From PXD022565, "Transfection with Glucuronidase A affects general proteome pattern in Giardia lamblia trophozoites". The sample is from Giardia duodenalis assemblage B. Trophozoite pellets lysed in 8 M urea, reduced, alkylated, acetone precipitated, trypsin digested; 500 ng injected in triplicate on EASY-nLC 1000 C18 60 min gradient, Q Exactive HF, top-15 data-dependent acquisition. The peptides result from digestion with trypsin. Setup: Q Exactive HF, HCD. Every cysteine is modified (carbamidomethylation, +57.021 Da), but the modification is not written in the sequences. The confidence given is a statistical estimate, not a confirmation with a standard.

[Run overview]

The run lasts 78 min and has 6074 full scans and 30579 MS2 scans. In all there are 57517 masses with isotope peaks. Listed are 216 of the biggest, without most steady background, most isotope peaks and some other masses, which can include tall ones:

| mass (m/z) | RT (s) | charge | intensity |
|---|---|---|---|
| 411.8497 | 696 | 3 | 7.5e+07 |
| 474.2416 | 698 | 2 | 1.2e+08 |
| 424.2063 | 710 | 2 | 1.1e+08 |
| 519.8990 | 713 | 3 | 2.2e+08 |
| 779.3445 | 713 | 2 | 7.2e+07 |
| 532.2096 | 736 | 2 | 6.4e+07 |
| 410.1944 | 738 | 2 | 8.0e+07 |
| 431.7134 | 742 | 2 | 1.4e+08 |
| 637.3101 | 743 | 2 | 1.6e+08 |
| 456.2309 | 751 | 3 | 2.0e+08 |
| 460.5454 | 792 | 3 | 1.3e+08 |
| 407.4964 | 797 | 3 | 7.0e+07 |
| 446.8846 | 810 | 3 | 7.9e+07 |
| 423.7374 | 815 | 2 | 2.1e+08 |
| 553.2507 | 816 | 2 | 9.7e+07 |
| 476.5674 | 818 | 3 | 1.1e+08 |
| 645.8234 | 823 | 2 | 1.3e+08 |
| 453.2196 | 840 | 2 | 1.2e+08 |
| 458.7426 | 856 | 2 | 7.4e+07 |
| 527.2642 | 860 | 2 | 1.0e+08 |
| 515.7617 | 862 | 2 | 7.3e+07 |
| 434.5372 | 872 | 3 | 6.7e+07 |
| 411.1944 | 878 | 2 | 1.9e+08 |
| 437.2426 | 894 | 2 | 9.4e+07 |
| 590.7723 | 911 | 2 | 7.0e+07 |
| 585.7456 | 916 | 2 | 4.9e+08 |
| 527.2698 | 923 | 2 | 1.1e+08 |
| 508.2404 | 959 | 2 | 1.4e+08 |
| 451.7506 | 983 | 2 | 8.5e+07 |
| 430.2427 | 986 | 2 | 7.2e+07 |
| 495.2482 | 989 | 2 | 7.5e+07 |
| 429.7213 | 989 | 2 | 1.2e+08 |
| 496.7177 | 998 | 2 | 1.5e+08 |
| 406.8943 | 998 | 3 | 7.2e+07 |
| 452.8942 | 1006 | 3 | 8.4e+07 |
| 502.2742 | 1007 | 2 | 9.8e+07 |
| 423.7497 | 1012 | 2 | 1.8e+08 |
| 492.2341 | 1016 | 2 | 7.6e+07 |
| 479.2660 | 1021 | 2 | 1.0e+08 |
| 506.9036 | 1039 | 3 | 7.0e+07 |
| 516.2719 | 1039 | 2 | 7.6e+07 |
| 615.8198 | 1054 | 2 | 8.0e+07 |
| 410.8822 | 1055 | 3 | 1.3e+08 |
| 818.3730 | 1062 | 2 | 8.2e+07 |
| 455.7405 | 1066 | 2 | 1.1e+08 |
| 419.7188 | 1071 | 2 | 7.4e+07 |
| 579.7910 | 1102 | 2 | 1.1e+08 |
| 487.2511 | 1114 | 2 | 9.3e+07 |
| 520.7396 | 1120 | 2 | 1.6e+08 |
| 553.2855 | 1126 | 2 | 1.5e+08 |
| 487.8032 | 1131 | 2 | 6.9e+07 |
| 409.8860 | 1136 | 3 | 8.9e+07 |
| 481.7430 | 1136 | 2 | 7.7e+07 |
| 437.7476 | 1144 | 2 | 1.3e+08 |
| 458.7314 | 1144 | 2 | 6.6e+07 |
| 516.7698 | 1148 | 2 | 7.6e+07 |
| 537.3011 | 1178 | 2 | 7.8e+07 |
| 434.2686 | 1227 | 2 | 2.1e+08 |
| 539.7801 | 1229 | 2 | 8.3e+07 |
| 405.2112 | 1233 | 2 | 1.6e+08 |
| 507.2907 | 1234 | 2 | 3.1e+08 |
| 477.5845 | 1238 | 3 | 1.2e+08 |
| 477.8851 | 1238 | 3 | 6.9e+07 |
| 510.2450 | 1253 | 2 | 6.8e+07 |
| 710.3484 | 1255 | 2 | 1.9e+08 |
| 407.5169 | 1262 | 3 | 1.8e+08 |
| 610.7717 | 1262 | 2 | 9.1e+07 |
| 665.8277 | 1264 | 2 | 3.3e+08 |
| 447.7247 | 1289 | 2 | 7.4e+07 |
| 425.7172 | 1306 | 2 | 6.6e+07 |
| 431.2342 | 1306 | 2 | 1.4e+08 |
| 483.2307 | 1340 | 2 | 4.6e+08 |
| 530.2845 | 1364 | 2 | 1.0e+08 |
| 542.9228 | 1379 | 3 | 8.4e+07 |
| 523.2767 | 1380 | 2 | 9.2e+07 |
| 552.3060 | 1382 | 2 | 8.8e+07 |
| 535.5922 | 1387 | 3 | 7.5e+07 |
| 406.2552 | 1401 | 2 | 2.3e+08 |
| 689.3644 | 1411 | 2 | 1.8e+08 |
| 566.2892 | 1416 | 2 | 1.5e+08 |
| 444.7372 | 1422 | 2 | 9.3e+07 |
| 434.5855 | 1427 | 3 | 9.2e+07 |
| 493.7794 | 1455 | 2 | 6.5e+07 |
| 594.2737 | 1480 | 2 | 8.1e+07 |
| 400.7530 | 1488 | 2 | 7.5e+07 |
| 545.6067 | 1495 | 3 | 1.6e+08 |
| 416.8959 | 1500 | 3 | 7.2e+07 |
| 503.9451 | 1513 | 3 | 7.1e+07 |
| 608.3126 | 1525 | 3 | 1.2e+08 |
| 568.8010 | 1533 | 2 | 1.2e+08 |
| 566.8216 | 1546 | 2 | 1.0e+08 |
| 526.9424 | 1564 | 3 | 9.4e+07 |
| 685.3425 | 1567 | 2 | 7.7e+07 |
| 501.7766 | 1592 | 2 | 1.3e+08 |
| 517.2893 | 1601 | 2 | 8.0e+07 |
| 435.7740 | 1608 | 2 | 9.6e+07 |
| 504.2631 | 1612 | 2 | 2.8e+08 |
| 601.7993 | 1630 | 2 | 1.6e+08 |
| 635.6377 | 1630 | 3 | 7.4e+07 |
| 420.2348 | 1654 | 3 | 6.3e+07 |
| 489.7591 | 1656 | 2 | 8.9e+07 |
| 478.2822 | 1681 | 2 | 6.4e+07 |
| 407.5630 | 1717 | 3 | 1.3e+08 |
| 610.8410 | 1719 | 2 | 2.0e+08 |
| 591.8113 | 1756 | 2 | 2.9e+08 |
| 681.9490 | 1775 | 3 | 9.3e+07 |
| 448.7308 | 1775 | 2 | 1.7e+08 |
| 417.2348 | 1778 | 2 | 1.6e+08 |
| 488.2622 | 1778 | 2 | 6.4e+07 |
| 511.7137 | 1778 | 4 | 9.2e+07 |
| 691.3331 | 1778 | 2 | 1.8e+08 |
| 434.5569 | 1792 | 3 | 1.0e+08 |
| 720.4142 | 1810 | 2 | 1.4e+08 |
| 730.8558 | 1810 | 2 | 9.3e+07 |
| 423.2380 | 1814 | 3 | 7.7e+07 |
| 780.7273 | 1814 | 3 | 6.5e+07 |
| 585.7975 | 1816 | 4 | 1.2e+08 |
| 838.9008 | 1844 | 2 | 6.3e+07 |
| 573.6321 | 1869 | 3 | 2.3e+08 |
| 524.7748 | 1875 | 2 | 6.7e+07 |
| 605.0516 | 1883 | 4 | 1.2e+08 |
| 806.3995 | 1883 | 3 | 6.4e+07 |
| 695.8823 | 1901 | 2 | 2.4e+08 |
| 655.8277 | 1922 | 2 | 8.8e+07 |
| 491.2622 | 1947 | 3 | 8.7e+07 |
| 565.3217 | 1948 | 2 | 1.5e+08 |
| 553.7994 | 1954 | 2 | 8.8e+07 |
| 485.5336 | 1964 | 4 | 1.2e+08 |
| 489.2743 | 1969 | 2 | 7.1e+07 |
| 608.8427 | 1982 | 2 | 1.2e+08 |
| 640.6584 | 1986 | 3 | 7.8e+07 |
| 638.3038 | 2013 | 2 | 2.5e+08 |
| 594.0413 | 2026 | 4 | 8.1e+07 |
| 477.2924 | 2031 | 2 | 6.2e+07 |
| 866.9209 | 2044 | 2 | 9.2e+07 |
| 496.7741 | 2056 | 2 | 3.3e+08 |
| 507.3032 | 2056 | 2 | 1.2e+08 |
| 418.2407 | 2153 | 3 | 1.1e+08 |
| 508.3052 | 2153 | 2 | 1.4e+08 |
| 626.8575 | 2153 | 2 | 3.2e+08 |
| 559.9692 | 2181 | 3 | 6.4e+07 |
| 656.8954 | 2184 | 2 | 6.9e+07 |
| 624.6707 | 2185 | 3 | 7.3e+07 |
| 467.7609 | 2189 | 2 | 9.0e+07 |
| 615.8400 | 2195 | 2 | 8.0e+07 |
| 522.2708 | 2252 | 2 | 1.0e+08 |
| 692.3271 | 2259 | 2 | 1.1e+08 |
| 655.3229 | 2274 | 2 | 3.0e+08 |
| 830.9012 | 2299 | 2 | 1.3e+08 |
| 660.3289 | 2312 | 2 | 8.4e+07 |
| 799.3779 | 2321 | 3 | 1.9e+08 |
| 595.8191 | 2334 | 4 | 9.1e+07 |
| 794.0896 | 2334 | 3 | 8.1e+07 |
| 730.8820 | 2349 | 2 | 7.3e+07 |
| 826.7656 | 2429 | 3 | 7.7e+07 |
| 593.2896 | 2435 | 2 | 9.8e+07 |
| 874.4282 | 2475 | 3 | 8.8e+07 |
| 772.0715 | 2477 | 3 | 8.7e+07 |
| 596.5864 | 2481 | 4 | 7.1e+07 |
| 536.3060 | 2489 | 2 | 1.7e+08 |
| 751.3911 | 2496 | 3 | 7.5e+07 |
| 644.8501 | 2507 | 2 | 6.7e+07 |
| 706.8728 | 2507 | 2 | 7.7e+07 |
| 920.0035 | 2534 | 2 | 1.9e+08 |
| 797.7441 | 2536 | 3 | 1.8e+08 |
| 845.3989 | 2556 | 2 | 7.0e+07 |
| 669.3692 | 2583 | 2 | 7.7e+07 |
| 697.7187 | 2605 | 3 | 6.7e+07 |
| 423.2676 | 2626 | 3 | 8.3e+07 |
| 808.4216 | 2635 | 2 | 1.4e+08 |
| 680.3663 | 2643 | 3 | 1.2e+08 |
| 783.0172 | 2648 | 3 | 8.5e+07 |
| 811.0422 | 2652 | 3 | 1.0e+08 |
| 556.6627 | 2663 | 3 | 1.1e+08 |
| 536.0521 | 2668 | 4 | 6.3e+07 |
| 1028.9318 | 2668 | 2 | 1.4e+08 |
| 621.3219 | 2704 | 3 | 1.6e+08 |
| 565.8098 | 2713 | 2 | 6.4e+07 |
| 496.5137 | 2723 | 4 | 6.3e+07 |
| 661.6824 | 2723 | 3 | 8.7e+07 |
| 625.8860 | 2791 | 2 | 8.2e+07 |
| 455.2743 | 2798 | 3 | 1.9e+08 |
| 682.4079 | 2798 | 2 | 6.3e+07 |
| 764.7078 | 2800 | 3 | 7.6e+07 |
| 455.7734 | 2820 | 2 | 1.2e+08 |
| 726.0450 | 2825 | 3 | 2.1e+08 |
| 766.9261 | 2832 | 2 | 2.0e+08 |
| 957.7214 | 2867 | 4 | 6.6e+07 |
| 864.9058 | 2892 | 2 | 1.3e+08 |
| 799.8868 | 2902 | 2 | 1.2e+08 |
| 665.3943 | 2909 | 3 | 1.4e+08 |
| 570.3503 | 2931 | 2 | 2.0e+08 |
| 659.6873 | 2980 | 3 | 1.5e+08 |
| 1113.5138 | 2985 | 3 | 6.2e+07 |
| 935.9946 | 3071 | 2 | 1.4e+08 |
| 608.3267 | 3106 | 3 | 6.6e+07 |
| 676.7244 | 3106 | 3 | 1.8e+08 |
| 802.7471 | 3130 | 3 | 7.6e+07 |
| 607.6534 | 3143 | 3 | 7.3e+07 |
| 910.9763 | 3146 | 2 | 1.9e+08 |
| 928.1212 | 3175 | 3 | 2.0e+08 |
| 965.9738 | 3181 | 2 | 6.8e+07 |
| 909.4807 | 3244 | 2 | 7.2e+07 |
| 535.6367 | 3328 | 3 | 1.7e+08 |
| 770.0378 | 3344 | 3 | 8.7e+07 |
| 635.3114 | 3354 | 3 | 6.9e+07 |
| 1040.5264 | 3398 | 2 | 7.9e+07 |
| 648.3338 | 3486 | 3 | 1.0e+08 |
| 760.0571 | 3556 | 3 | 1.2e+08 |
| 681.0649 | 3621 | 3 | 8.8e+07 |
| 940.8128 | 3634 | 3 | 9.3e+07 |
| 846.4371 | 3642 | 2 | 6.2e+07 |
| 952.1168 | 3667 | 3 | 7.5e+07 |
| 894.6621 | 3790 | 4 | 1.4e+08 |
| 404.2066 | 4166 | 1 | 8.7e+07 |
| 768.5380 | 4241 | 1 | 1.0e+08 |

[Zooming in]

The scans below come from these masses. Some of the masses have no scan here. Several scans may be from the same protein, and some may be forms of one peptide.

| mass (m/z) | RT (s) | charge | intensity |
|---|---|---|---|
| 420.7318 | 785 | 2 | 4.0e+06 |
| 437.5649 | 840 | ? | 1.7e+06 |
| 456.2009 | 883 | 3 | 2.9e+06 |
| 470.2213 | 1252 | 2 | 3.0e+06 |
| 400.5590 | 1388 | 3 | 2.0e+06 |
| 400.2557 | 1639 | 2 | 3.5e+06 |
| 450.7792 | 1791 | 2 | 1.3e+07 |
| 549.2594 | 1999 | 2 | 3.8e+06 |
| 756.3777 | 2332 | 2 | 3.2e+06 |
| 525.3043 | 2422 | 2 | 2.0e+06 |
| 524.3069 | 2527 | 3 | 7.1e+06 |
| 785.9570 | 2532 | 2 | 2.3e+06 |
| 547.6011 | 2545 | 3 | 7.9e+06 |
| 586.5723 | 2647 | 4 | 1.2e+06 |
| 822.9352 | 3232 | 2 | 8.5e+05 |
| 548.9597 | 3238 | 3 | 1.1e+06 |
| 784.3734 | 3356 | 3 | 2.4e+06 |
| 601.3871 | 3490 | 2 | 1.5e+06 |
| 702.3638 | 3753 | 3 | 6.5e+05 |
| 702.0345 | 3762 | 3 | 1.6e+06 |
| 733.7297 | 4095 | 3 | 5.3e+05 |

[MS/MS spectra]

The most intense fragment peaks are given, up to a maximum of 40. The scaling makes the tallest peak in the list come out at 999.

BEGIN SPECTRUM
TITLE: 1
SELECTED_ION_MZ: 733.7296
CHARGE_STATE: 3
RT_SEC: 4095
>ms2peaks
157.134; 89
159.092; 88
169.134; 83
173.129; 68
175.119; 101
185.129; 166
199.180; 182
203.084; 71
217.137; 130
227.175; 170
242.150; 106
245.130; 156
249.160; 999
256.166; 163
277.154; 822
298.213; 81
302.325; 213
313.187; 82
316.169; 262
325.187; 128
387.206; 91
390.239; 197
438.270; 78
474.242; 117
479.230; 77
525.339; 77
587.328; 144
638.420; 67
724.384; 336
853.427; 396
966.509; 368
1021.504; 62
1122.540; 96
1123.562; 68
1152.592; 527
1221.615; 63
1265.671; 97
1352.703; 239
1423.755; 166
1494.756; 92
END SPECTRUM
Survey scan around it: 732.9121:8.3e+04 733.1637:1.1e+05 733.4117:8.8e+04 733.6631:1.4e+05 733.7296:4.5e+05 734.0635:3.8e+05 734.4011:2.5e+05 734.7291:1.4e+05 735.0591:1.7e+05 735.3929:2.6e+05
Interpreted peaks:
| m/z | ion |
|---|---|
| 175.119 | y1 +R |
| 474.242 | y4 +NNA |
| 587.328 | y5 +L |
| 724.384 | y6 +H |
| 853.427 | y7 +E |
| 966.509 | y8 +L |
| 1152.592 | y9 +W |
| 1265.671 | y10 +I |
| 1352.703 | y11 +S |
| 1423.755 | y12 +A |
| 277.154 | b2 +LY |
| 390.239 | b3 +L |
| 249.160 | a2 |
| 157.134 | int AL-CO |
| 185.129 | int AL |
| 203.084 | int MA |
| 217.137 | int LM-CO |
| 245.130 | int LM |
| 256.166 | int ALA |
| 316.169 | int LMA |
| 387.206 | int MALA |
| 479.230 | int YLMA |
| 159.092 | imm. W |
Peptide call: LYLMALAASIWLEHLNNAR
P(correct): 99%

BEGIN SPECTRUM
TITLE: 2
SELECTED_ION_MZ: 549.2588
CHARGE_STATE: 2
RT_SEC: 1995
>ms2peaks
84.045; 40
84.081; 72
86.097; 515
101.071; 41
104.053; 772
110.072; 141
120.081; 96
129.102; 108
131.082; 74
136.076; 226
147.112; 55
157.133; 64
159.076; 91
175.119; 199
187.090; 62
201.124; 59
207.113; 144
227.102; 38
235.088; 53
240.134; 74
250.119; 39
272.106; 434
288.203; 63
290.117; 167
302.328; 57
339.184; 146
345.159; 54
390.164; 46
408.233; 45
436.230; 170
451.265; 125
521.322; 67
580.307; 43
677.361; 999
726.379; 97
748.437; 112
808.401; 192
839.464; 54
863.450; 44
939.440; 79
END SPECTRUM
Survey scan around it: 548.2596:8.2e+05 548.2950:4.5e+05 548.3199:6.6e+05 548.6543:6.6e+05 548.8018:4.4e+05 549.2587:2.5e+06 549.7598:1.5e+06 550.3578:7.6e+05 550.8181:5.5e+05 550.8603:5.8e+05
Interpreted peaks:
| m/z | ion |
|---|---|
| 175.119 | y1 +R |
| 288.203 | y2 +L |
| 451.265 | y3 +Y |
| 580.307 | y4 +E |
| 677.361 | y5 +P |
| 339.184 | y5++ |
| 808.401 | y6 +M |
| 939.440 | y7 +M |
| 159.076 | b2 +AS |
| 290.117 | b3 +M |
| 272.106 | b3-H2O |
| 131.082 | a2 |
| 227.102 | int PE |
| 390.164 | int PEY |
| 84.045 | imm. E-H2O |
| 86.097 | imm. L/I |
| 104.053 | imm. M |
| 136.076 | imm. Y |
Peptide call: ASMMPEYLR
P(correct): 99%

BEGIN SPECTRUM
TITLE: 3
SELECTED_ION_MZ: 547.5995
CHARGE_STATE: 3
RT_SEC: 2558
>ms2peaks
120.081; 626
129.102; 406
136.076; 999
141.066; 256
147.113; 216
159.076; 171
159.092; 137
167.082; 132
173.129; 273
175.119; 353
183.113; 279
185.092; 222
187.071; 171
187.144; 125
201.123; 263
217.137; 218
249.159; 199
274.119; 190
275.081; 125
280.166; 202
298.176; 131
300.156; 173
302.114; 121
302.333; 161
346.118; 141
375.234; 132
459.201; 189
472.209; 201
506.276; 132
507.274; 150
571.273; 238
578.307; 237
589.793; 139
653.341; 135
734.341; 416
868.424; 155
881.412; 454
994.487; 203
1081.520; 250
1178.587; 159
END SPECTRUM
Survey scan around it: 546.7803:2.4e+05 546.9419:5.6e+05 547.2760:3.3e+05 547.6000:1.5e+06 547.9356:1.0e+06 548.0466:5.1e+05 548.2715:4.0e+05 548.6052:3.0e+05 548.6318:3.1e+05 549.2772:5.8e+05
Interpreted peaks:
| m/z | ion |
|---|---|
| 175.119 | y1 +R |
| 472.209 | y3 +CH |
| 571.273 | y4 +V |
| 734.341 | y5 +Y |
| 881.412 | y6 +F |
| 994.487 | y7 +L |
| 1081.520 | y8 +S |
| 1178.587 | y9 +P |
| 589.793 | y9++ |
| 187.071 | b2 +AD |
| 300.156 | b3 +I |
| 159.076 | a2 |
| 167.082 | int PS-H2O |
| 173.129 | int SL-CO |
| 183.113 | int SL-H2O |
| 185.092 | int PS |
| 201.123 | int SL |
| 280.166 | int PSL-H2O |
| 298.176 | int PSL |
| 120.081 | imm. F |
| 136.076 | imm. Y |
Peptide call: ADIYPSLFYVCHR
P(correct): 99%

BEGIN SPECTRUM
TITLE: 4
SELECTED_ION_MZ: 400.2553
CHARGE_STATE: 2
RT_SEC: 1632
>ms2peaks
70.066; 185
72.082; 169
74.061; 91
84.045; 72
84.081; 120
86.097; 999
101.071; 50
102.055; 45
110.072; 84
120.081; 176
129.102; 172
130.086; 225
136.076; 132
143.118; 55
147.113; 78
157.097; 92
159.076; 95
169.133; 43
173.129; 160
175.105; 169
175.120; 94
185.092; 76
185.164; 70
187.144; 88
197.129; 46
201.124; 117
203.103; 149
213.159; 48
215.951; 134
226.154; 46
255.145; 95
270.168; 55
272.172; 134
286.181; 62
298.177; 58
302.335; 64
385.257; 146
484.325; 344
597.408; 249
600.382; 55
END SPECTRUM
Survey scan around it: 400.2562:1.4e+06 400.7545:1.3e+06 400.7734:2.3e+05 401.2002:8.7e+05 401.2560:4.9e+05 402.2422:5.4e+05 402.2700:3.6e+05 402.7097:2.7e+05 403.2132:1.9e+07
Interpreted peaks:
| m/z | ion |
|---|---|
| 175.120 | y1 +R |
| 272.172 | y2 +P |
| 385.257 | y3 +I |
| 484.325 | y4 +V |
| 597.408 | y5 +I |
| 203.103 | b2 +TT |
| 255.145 | y2-NH3 |
| 185.092 | b2-H2O |
| 298.177 | b3-H2O |
| 74.061 | a1 |
| 185.164 | int IV-CO |
| 213.159 | int IV |
| 70.066 | imm. P |
| 72.082 | imm. V |
| 86.097 | imm. L/I |
Peptide call: TTIVIPR
P(correct): 99%

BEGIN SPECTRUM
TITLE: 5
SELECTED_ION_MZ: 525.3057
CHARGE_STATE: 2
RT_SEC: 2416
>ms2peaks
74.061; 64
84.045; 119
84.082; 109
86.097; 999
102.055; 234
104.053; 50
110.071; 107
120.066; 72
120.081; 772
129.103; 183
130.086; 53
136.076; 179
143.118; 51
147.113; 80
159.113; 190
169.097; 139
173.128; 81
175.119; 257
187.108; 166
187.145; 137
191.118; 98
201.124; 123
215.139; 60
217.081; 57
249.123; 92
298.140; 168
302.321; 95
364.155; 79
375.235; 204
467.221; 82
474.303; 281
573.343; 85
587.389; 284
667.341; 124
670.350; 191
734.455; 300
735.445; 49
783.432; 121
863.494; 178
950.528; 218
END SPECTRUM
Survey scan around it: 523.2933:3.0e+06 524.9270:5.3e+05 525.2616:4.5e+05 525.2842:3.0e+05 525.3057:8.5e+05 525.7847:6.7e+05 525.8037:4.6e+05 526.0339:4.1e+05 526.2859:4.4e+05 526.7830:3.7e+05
Interpreted peaks:
| m/z | ion |
|---|---|
| 175.119 | y1 +R |
| 375.235 | y3 +SL |
| 474.303 | y4 +V |
| 587.389 | y5 +L |
| 734.455 | y6 +F |
| 863.494 | y7 +E |
| 950.528 | y8 +S |
| 187.108 | b2 +VS |
| 169.097 | b2-H2O |
| 298.140 | b3-H2O |
| 159.113 | a2 |
| 173.128 | int SL-CO |
| 201.124 | int SL |
| 217.081 | int SE |
| 84.045 | imm. E-H2O |
| 86.097 | imm. L/I |
| 102.055 | imm. E |
| 120.081 | imm. F |
Peptide call: VSEFLVSLR
P(correct): 99%

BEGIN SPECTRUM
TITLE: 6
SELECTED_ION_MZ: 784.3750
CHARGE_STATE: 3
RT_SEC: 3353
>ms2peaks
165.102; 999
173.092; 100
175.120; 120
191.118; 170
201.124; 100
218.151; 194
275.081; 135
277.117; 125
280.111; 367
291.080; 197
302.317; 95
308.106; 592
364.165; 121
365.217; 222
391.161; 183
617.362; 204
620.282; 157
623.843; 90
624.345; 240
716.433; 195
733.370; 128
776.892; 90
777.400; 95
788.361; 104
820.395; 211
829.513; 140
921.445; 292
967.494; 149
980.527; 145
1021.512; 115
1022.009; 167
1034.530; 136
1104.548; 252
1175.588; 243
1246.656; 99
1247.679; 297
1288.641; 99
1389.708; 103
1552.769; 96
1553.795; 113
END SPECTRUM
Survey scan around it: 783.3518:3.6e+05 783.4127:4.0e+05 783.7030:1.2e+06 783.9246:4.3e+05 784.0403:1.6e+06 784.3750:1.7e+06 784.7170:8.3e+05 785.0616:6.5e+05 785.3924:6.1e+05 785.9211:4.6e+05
Interpreted peaks:
| m/z | ion |
|---|---|
| 218.151 | y2 +AK |
| 365.217 | y3 +F |
| 967.494 | y8 |
| 1104.548 | y9 +H |
| 1175.588 | y10 +A |
| 1389.708 | y12 +TL |
| 1552.769 | y13 +Y |
| 776.892 | y13++ |
| 1021.512 | y17++ |
| 308.106 | b2 +FC |
| 201.124 | y2-NH3 |
| 280.111 | a2 |
| 391.161 | int FEN |
| 777.400 | y13++ iso1 |
| 1022.009 | y17++ iso1 |
Peptide call: FCFENVYTLAHTDCLLFAK via the M+2 peak
P(correct): 90%

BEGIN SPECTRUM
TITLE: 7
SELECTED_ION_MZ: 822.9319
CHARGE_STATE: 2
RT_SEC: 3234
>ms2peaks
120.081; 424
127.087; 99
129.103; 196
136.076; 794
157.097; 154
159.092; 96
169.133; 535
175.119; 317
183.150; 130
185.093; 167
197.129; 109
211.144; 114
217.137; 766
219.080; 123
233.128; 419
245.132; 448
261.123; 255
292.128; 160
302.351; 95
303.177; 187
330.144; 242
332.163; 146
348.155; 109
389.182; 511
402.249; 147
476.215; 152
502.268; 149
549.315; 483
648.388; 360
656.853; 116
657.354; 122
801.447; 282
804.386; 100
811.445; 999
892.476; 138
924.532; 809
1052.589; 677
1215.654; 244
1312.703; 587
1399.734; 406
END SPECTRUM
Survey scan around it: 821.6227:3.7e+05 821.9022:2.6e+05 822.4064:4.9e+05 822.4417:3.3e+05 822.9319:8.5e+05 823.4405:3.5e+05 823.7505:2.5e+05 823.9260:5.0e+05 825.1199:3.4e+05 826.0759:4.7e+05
Interpreted peaks:
| m/z | ion |
|---|---|
| 175.119 | y1 +R |
| 303.177 | y2 +Q |
| 402.249 | y3 +V |
| 549.315 | y4 +F |
| 648.388 | y5 +V |
| 811.445 | y6 +Y |
| 924.532 | y7 +L |
| 1052.589 | y8 +Q |
| 1215.654 | y9 +Y |
| 1312.703 | y10 +P |
| 656.853 | y10++ |
| 1399.734 | y11 +S |
| 245.132 | b2 +IM |
| 332.163 | b3 +S |
| 217.137 | a2 |
| 157.097 | int SP-CO |
| 185.093 | int SP |
| 219.080 | int MS |
| 233.128 | int PY-CO |
| 261.123 | int PY |
| 292.128 | int YQ |
| 330.144 | int SPY-H2O |
| 348.155 | int SPY |
| 389.182 | int PYQ |
| 476.215 | int SPYQ |
| 502.268 | int PYQL |
| 120.081 | imm. F |
| 136.076 | imm. Y |
| 657.354 | y10++ iso1 |
Peptide call: IMSPYQLYVFVQR via the M+1 peak
P(correct): 99%

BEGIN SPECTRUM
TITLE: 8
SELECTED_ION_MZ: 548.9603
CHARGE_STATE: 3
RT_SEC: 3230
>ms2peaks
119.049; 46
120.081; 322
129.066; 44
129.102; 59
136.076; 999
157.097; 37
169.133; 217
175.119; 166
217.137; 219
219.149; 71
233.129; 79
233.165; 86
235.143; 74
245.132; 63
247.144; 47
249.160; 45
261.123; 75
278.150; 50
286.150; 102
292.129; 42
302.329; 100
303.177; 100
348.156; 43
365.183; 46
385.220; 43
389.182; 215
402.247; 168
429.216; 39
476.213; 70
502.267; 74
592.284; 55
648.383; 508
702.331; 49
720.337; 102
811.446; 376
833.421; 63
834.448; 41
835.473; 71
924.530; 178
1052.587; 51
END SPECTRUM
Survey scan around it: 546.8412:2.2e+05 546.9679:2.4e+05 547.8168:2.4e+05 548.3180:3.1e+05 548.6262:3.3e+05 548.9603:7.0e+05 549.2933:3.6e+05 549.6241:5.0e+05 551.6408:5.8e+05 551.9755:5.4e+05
Interpreted peaks:
| m/z | ion |
|---|---|
| 175.119 | y1 +R |
| 303.177 | y2 +Q |
| 402.247 | y3 +V |
| 648.383 | y5 +VF |
| 811.446 | y6 +Y |
| 924.530 | y7 +L |
| 1052.587 | y8 +Q |
| 245.132 | b2 +IM |
| 429.216 | b4 +SP |
| 592.284 | b5 +Y |
| 720.337 | b6 +Q |
| 833.421 | b7 +L |
| 286.150 | y2-NH3 |
| 385.220 | y3-NH3 |
| 702.331 | b6-H2O |
| 217.137 | a2 |
| 219.149 | int VF-CO |
| 233.129 | int PY-CO |
| 247.144 | int VF |
| 261.123 | int PY |
| 292.129 | int YQ |
| 348.156 | int SPY |
| 389.182 | int PYQ |
| 476.213 | int SPYQ |
| 502.267 | int PYQL |
| 120.081 | imm. F |
| 136.076 | imm. Y |
Peptide call: IMSPYQLYVFVQR via the M+1 peak
P(correct): 99%

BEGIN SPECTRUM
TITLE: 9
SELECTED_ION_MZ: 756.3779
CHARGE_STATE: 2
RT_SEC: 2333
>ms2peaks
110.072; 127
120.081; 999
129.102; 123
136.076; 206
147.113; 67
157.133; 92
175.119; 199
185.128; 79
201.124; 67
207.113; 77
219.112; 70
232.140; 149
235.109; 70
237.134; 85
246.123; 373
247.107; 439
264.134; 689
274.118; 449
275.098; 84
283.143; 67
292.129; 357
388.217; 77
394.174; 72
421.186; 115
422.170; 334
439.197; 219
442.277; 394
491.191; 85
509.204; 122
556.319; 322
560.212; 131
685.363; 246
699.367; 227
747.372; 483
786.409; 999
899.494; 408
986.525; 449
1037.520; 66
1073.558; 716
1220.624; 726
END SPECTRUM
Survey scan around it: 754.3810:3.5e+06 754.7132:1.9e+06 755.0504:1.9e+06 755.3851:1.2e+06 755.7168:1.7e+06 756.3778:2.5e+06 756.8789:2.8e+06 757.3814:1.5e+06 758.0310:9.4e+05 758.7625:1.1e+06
Interpreted peaks:
| m/z | ion |
|---|---|
| 175.119 | y1 +R |
| 232.140 | y2 +G |
| 442.277 | y4 +PL |
| 556.319 | y5 +N |
| 685.363 | y6 +E |
| 786.409 | y7 +T |
| 899.494 | y8 +I |
| 986.525 | y9 +S |
| 1073.558 | y10 +S |
| 1220.624 | y11 +F |
| 292.129 | b2 +QY |
| 439.197 | b3 +F |
| 274.118 | b2-H2O |
| 421.186 | b3-H2O |
| 422.170 | b3-NH3 |
| 509.204 | b4-NH3 |
| 264.134 | a2 |
| 747.372 | precursor-H2O++ |
| 201.124 | int SI |
| 207.113 | int FS-CO |
| 235.109 | int FS |
| 120.081 | imm. F |
| 136.076 | imm. Y |
Peptide call: QYFSSITENPLGR
P(correct): 99%

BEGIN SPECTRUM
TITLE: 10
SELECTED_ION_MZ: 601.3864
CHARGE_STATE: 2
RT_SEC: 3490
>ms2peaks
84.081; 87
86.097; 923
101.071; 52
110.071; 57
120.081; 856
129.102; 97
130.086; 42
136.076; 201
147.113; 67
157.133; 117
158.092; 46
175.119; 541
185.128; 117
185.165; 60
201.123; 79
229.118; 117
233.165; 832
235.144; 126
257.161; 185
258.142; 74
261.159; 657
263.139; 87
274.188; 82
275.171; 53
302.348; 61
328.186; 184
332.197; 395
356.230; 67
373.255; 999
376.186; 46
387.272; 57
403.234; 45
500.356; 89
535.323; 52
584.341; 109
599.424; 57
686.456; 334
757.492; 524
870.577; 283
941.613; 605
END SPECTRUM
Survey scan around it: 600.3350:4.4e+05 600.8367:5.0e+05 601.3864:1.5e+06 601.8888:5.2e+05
Interpreted peaks:
| m/z | ion |
|---|---|
| 175.119 | y1 +R |
| 274.188 | y2 +V |
| 387.272 | y3 +L |
| 500.356 | y4 +L |
| 599.424 | y5 +V |
| 686.456 | y6 +S |
| 757.492 | y7 +A |
| 870.577 | y8 +L |
| 941.613 | y9 +A |
| 261.159 | b2 +FL |
| 332.197 | b3 +A |
| 158.092 | y1-NH3 |
| 257.161 | y2-NH3 |
| 233.165 | a2 |
| 157.133 | int LA-CO |
| 185.128 | int LA |
| 258.142 | int ASV |
| 86.097 | imm. L/I |
| 120.081 | imm. F |
Peptide call: FLALASVLLVR
P(correct): 99%

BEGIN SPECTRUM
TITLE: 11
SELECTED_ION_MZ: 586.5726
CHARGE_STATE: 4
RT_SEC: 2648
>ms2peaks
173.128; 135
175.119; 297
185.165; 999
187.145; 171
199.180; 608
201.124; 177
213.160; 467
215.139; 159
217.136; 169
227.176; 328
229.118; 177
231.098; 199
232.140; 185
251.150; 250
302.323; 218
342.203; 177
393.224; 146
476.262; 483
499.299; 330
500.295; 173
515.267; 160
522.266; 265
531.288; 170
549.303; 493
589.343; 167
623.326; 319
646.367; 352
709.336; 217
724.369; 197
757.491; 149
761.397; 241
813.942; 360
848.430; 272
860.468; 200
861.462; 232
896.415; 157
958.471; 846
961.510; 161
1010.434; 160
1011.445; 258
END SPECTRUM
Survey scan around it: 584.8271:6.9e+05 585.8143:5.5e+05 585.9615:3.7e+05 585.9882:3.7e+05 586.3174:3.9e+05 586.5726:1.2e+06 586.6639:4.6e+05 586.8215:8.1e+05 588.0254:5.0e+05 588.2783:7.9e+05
Interpreted peaks:
| m/z | ion |
|---|---|
| 813.942 | y14++ |
| 251.150 | b2 +HL |
| 476.262 | b4 +PQ |
| 589.343 | b5 +I |
| 215.139 | y4-NH3++ |
Peptide call: HLPQIQPVQLLERDDDSIVK
P(correct): 60%
Likely also present: RTIQFVDWCPTGFK (3+), giving b4 499.299, y5 549.303, b5 646.367, y6 709.336, b7 860.468, y8 1010.434

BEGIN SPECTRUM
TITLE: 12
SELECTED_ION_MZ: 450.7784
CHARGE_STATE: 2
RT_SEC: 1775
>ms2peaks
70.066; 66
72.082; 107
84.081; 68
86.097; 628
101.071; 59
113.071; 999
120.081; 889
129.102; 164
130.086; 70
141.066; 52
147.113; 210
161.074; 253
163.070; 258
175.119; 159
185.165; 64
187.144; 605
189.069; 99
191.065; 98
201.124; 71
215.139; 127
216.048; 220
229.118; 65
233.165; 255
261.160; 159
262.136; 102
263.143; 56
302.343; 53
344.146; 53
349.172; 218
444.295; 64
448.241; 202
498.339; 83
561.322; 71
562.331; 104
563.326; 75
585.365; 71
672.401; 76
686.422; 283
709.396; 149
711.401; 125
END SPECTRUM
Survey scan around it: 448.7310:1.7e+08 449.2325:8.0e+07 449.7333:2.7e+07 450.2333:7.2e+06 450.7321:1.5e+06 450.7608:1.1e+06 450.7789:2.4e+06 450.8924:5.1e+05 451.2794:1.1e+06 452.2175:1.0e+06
Interpreted peaks:
| m/z | ion |
|---|---|
| 175.119 | y1 +R |
| 498.339 | y4 +PLI |
| 585.365 | y5 +S |
| 686.422 | y6 +T |
| 215.139 | b2 +TL |
| 187.144 | a2 |
| 70.066 | imm. P |
| 86.097 | imm. L/I |
Peptide call: TLTSPLIR
P(correct): 98%

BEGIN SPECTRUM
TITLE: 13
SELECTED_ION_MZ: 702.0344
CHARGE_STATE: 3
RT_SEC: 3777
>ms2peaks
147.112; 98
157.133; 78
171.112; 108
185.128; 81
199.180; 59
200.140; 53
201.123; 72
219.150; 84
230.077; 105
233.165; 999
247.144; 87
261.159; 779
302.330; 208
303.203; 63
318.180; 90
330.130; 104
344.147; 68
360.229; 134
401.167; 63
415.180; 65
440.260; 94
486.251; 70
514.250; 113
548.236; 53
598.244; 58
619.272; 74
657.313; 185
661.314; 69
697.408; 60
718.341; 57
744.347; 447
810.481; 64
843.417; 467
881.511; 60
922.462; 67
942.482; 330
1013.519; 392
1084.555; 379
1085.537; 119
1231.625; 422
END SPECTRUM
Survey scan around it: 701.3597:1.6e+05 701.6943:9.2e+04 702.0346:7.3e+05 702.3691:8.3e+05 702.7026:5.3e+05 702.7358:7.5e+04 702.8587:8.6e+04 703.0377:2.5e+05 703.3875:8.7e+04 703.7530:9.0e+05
Interpreted peaks:
| m/z | ion |
|---|---|
| 147.112 | y1 +K |
| 303.203 | y3 +GV |
| 440.260 | y4 +H |
| 657.313 | y6 +GC |
| 744.347 | y7 +S |
| 843.417 | y8 +V |
| 942.482 | y9 +V |
| 1013.519 | y10 +A |
| 1084.555 | y11 +A |
| 1231.625 | y12 +F |
| 261.159 | b2 +LF |
| 360.229 | b3 +V |
| 233.165 | a2 |
| 157.133 | int AL-CO |
| 171.112 | int VA |
| 185.128 | int AL |
| 219.150 | int FV-CO |
| 247.144 | int FV |
| 318.180 | int FVA |
| 330.130 | int DDV |
| 344.147 | int LDD |
| 415.180 | int ALDD |
Peptide call: LFVALDDVFAAVVSGCHGVK
P(correct): 99%

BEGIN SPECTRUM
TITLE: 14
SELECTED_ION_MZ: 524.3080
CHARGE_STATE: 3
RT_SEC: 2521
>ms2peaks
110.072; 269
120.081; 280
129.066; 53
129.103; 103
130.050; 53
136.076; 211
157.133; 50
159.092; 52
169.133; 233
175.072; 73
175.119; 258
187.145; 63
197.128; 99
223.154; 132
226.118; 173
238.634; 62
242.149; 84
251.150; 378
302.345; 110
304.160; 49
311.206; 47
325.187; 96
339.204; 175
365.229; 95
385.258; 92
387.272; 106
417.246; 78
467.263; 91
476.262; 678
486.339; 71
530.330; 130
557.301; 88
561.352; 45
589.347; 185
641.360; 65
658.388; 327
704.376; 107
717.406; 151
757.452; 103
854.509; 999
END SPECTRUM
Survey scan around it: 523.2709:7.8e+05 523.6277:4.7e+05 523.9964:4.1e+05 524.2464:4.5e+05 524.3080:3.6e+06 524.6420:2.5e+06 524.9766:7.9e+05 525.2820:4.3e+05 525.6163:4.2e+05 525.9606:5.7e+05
Interpreted peaks:
| m/z | ion |
|---|---|
| 175.119 | y1 +R |
| 304.160 | y2 +E |
| 417.246 | y3 +L |
| 530.330 | y4 +L |
| 658.388 | y5 +Q |
| 757.452 | y6 +V |
| 854.509 | y7 +P |
| 251.150 | b2 +HL |
| 476.262 | b4 +PQ |
| 238.634 | b4++ |
| 589.347 | b5 +I |
| 717.406 | b6 +Q |
| 641.360 | y5-NH3 |
| 223.154 | a2 |
| 561.352 | a5 |
| 169.133 | int PV-CO |
| 197.128 | int PV |
| 226.118 | int PQ |
| 242.149 | int QI |
| 325.187 | int QPV |
| 339.204 | int LPQ |
| 467.263 | int PQIQ |
| 110.072 | imm. H |
Peptide call: HLPQIQPVQLLER
P(correct): 99%

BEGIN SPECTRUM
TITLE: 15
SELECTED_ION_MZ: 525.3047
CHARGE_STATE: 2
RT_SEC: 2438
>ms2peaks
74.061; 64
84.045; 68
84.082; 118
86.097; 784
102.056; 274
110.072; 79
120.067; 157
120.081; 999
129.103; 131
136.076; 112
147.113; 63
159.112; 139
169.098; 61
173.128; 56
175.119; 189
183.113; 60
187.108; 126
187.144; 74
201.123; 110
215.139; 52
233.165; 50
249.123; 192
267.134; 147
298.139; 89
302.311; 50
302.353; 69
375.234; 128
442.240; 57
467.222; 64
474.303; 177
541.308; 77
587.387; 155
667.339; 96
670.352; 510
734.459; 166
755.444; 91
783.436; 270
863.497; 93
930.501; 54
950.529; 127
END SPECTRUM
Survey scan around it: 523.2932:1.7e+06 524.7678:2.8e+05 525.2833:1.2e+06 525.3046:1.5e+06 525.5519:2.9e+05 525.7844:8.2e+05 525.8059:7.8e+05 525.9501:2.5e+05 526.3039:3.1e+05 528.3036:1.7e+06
Same precursor as scan 5 and at about the same time. Shared peaks include that scan's b2, y1, y3, y4, y5, y6, y7 and y8.
Interpreted peaks:
| m/z | ion |
|---|---|
| 175.119 | y1 +R |
| 375.234 | y3 +SL |
| 474.303 | y4 +V |
| 587.387 | y5 +L |
| 734.459 | y6 +F |
| 863.497 | y7 +E |
| 950.529 | y8 +S |
| 187.108 | b2 +VS |
| 169.098 | b2-H2O |
| 298.139 | b3-H2O |
| 159.112 | a2 |
| 173.128 | int SL-CO |
| 183.113 | int SL-H2O |
| 201.123 | int SL |
| 84.045 | imm. E-H2O |
| 86.097 | imm. L/I |
| 102.056 | imm. E |
| 120.081 | imm. F |
Peptide call: VSEFLVSLR
P(correct): 99%

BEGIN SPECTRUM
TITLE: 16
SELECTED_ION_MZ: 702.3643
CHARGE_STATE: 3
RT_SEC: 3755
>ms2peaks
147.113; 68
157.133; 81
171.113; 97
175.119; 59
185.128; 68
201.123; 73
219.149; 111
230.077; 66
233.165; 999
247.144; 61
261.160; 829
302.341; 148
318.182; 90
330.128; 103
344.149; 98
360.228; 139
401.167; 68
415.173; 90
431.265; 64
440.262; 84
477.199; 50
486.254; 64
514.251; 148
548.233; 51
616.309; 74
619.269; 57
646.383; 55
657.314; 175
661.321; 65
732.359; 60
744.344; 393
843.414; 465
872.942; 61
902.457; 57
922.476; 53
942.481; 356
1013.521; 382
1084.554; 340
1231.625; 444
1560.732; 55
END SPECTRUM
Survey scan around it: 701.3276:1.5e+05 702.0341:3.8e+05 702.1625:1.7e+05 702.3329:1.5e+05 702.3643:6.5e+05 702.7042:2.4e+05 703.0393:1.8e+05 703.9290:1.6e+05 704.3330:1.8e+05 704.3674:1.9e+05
Interpreted peaks:
| m/z | ion |
|---|---|
| 147.113 | y1 +K |
| 440.262 | y4 +HGV |
| 657.314 | y6 +GC |
| 744.344 | y7 +S |
| 843.414 | y8 +V |
| 942.481 | y9 +V |
| 1013.521 | y10 +A |
| 1084.554 | y11 +A |
| 1231.625 | y12 +F |
| 872.942 | y17++ |
| 922.476 | y18++ +V |
| 261.160 | b2 +LF |
| 360.228 | b3 +V |
| 431.265 | b4 +A |
| 233.165 | a2 |
| 157.133 | int AL-CO |
| 171.113 | int VA |
| 185.128 | int AL |
| 219.149 | int FV-CO |
| 247.144 | int FV |
| 318.182 | int FVA |
| 330.128 | int DDV |
| 477.199 | int DDVF |
Peptide call: LFVALDDVFAAVVSGCHGVK via the M+1 peak
P(correct): 90%

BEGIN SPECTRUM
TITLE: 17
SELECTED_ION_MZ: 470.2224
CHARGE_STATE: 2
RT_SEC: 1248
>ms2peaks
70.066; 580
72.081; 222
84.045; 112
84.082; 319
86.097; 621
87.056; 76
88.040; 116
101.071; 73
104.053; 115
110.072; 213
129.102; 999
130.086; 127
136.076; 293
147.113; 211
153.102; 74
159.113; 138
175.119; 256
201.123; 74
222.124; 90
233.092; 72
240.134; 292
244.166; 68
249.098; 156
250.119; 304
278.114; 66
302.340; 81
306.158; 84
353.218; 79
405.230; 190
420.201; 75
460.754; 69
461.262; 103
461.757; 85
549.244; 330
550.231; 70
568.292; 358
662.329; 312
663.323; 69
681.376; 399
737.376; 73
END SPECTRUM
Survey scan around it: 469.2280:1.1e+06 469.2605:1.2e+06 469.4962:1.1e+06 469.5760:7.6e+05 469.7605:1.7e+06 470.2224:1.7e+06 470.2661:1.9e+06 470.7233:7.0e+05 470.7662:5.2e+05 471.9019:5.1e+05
Interpreted peaks:
| m/z | ion |
|---|---|
| 175.119 | y1 +R |
| 420.201 | y3 +MN |
| 549.244 | y4 +E |
| 662.329 | y5 +I |
| 278.114 | b2 +NY |
| 87.056 | a1 |
| 250.119 | a2 |
| 84.045 | imm. E-H2O |
| 86.097 | imm. L/I |
| 104.053 | imm. M |
| 136.076 | imm. Y |
Peptide call: NYIEMNR
P(correct): 98%

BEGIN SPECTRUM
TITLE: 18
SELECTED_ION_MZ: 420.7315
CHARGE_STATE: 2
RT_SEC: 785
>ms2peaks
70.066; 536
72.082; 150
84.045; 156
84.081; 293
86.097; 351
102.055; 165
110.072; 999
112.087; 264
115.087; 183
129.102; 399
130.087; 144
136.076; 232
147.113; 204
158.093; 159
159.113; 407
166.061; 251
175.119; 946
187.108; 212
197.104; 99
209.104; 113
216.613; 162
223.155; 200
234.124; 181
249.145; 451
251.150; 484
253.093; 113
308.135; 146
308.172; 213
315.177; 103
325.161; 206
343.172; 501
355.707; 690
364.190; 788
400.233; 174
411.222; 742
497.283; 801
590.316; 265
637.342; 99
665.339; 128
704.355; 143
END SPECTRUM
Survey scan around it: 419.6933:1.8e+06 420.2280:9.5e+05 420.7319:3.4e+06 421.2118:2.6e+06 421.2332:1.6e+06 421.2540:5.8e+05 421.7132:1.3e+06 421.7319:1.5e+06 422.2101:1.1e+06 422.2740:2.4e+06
Interpreted peaks:
| m/z | ion |
|---|---|
| 147.113 | y1 +K |
| 590.316 | y5 |
| 364.190 | y6++ +H |
| 251.150 | b2 +LH |
| 129.102 | y1-H2O |
| 130.087 | y1-NH3 |
| 223.155 | a2 |
| 84.081 | imm. K-NH3 |
| 86.097 | imm. L/I |
| 110.072 | imm. H |
Peptide call: LHIDNTK
P(correct): 98%

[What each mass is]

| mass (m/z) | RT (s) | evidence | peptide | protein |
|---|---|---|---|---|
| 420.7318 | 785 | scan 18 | LHIDNTK | Vacuolar protein sorting 35 (A0A132P024) |
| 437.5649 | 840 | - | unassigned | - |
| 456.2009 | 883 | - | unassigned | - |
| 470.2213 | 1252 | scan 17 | NYIEMNR | Vacuolar protein sorting 35 (A0A132P024) |
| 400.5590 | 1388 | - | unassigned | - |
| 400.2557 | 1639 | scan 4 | TTIVIPR | Vacuolar protein sorting 35 (A0A132P024) |
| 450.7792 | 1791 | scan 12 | TLTSPLIR | Vacuolar protein sorting 35 (A0A132P024) |
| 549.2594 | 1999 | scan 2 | ASMMPEYLR | Vacuolar protein sorting 35 (A0A132P024) |
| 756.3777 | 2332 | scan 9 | QYFSSITENPLGR | Vacuolar protein sorting 35 (A0A132P024) |
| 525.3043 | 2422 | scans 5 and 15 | VSEFLVSLR | Vacuolar protein sorting 35 (A0A132P024) |
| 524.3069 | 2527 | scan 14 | HLPQIQPVQLLER | Vacuolar protein sorting 35 (A0A132P024) |
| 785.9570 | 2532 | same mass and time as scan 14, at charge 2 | HLPQIQPVQLLER | Vacuolar protein sorting 35 (A0A132P024) |
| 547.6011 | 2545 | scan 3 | ADIYPSLFYVCHR | Vacuolar protein sorting 35 (A0A132P024) |
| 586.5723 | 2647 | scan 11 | HLPQIQPVQLLERDDDSIVK (uncertain) | Vacuolar protein sorting 35 (A0A132P024), if the peptide is right |
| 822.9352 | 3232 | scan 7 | IMSPYQLYVFVQR via the M+1 peak | Vacuolar protein sorting 35 (A0A132P024) |
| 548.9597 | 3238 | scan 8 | IMSPYQLYVFVQR via the M+1 peak | Vacuolar protein sorting 35 (A0A132P024) |
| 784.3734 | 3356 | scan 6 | FCFENVYTLAHTDCLLFAK via the M+2 peak | Vacuolar protein sorting 35 (A0A132P024) |
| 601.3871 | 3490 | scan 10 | FLALASVLLVR | Vacuolar protein sorting 35 (A0A132P024) |
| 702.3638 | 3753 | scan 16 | LFVALDDVFAAVVSGCHGVK via the M+1 peak | Vacuolar protein sorting 35 (A0A132P024) |
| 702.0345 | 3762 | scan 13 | LFVALDDVFAAVVSGCHGVK | Vacuolar protein sorting 35 (A0A132P024) |
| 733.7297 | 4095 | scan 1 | LYLMALAASIWLEHLNNAR | Vacuolar protein sorting 35 (A0A132P024) |

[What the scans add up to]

- Scans 1, 2, 3, 4, 5, 6, 7, 8, 9, 10, 12, 13, 14, 15, 16, 17 and 18: 14 peptides of Vacuolar protein sorting 35 (QR46_0253, A0A132P024). These scans cover residues 81-141, 230-236, 319-338, 452-464, 472-479, 482-490, 545-563, 591-603, 628-634 and 703-713 of its 765 residues. Scan 11 may belong here too.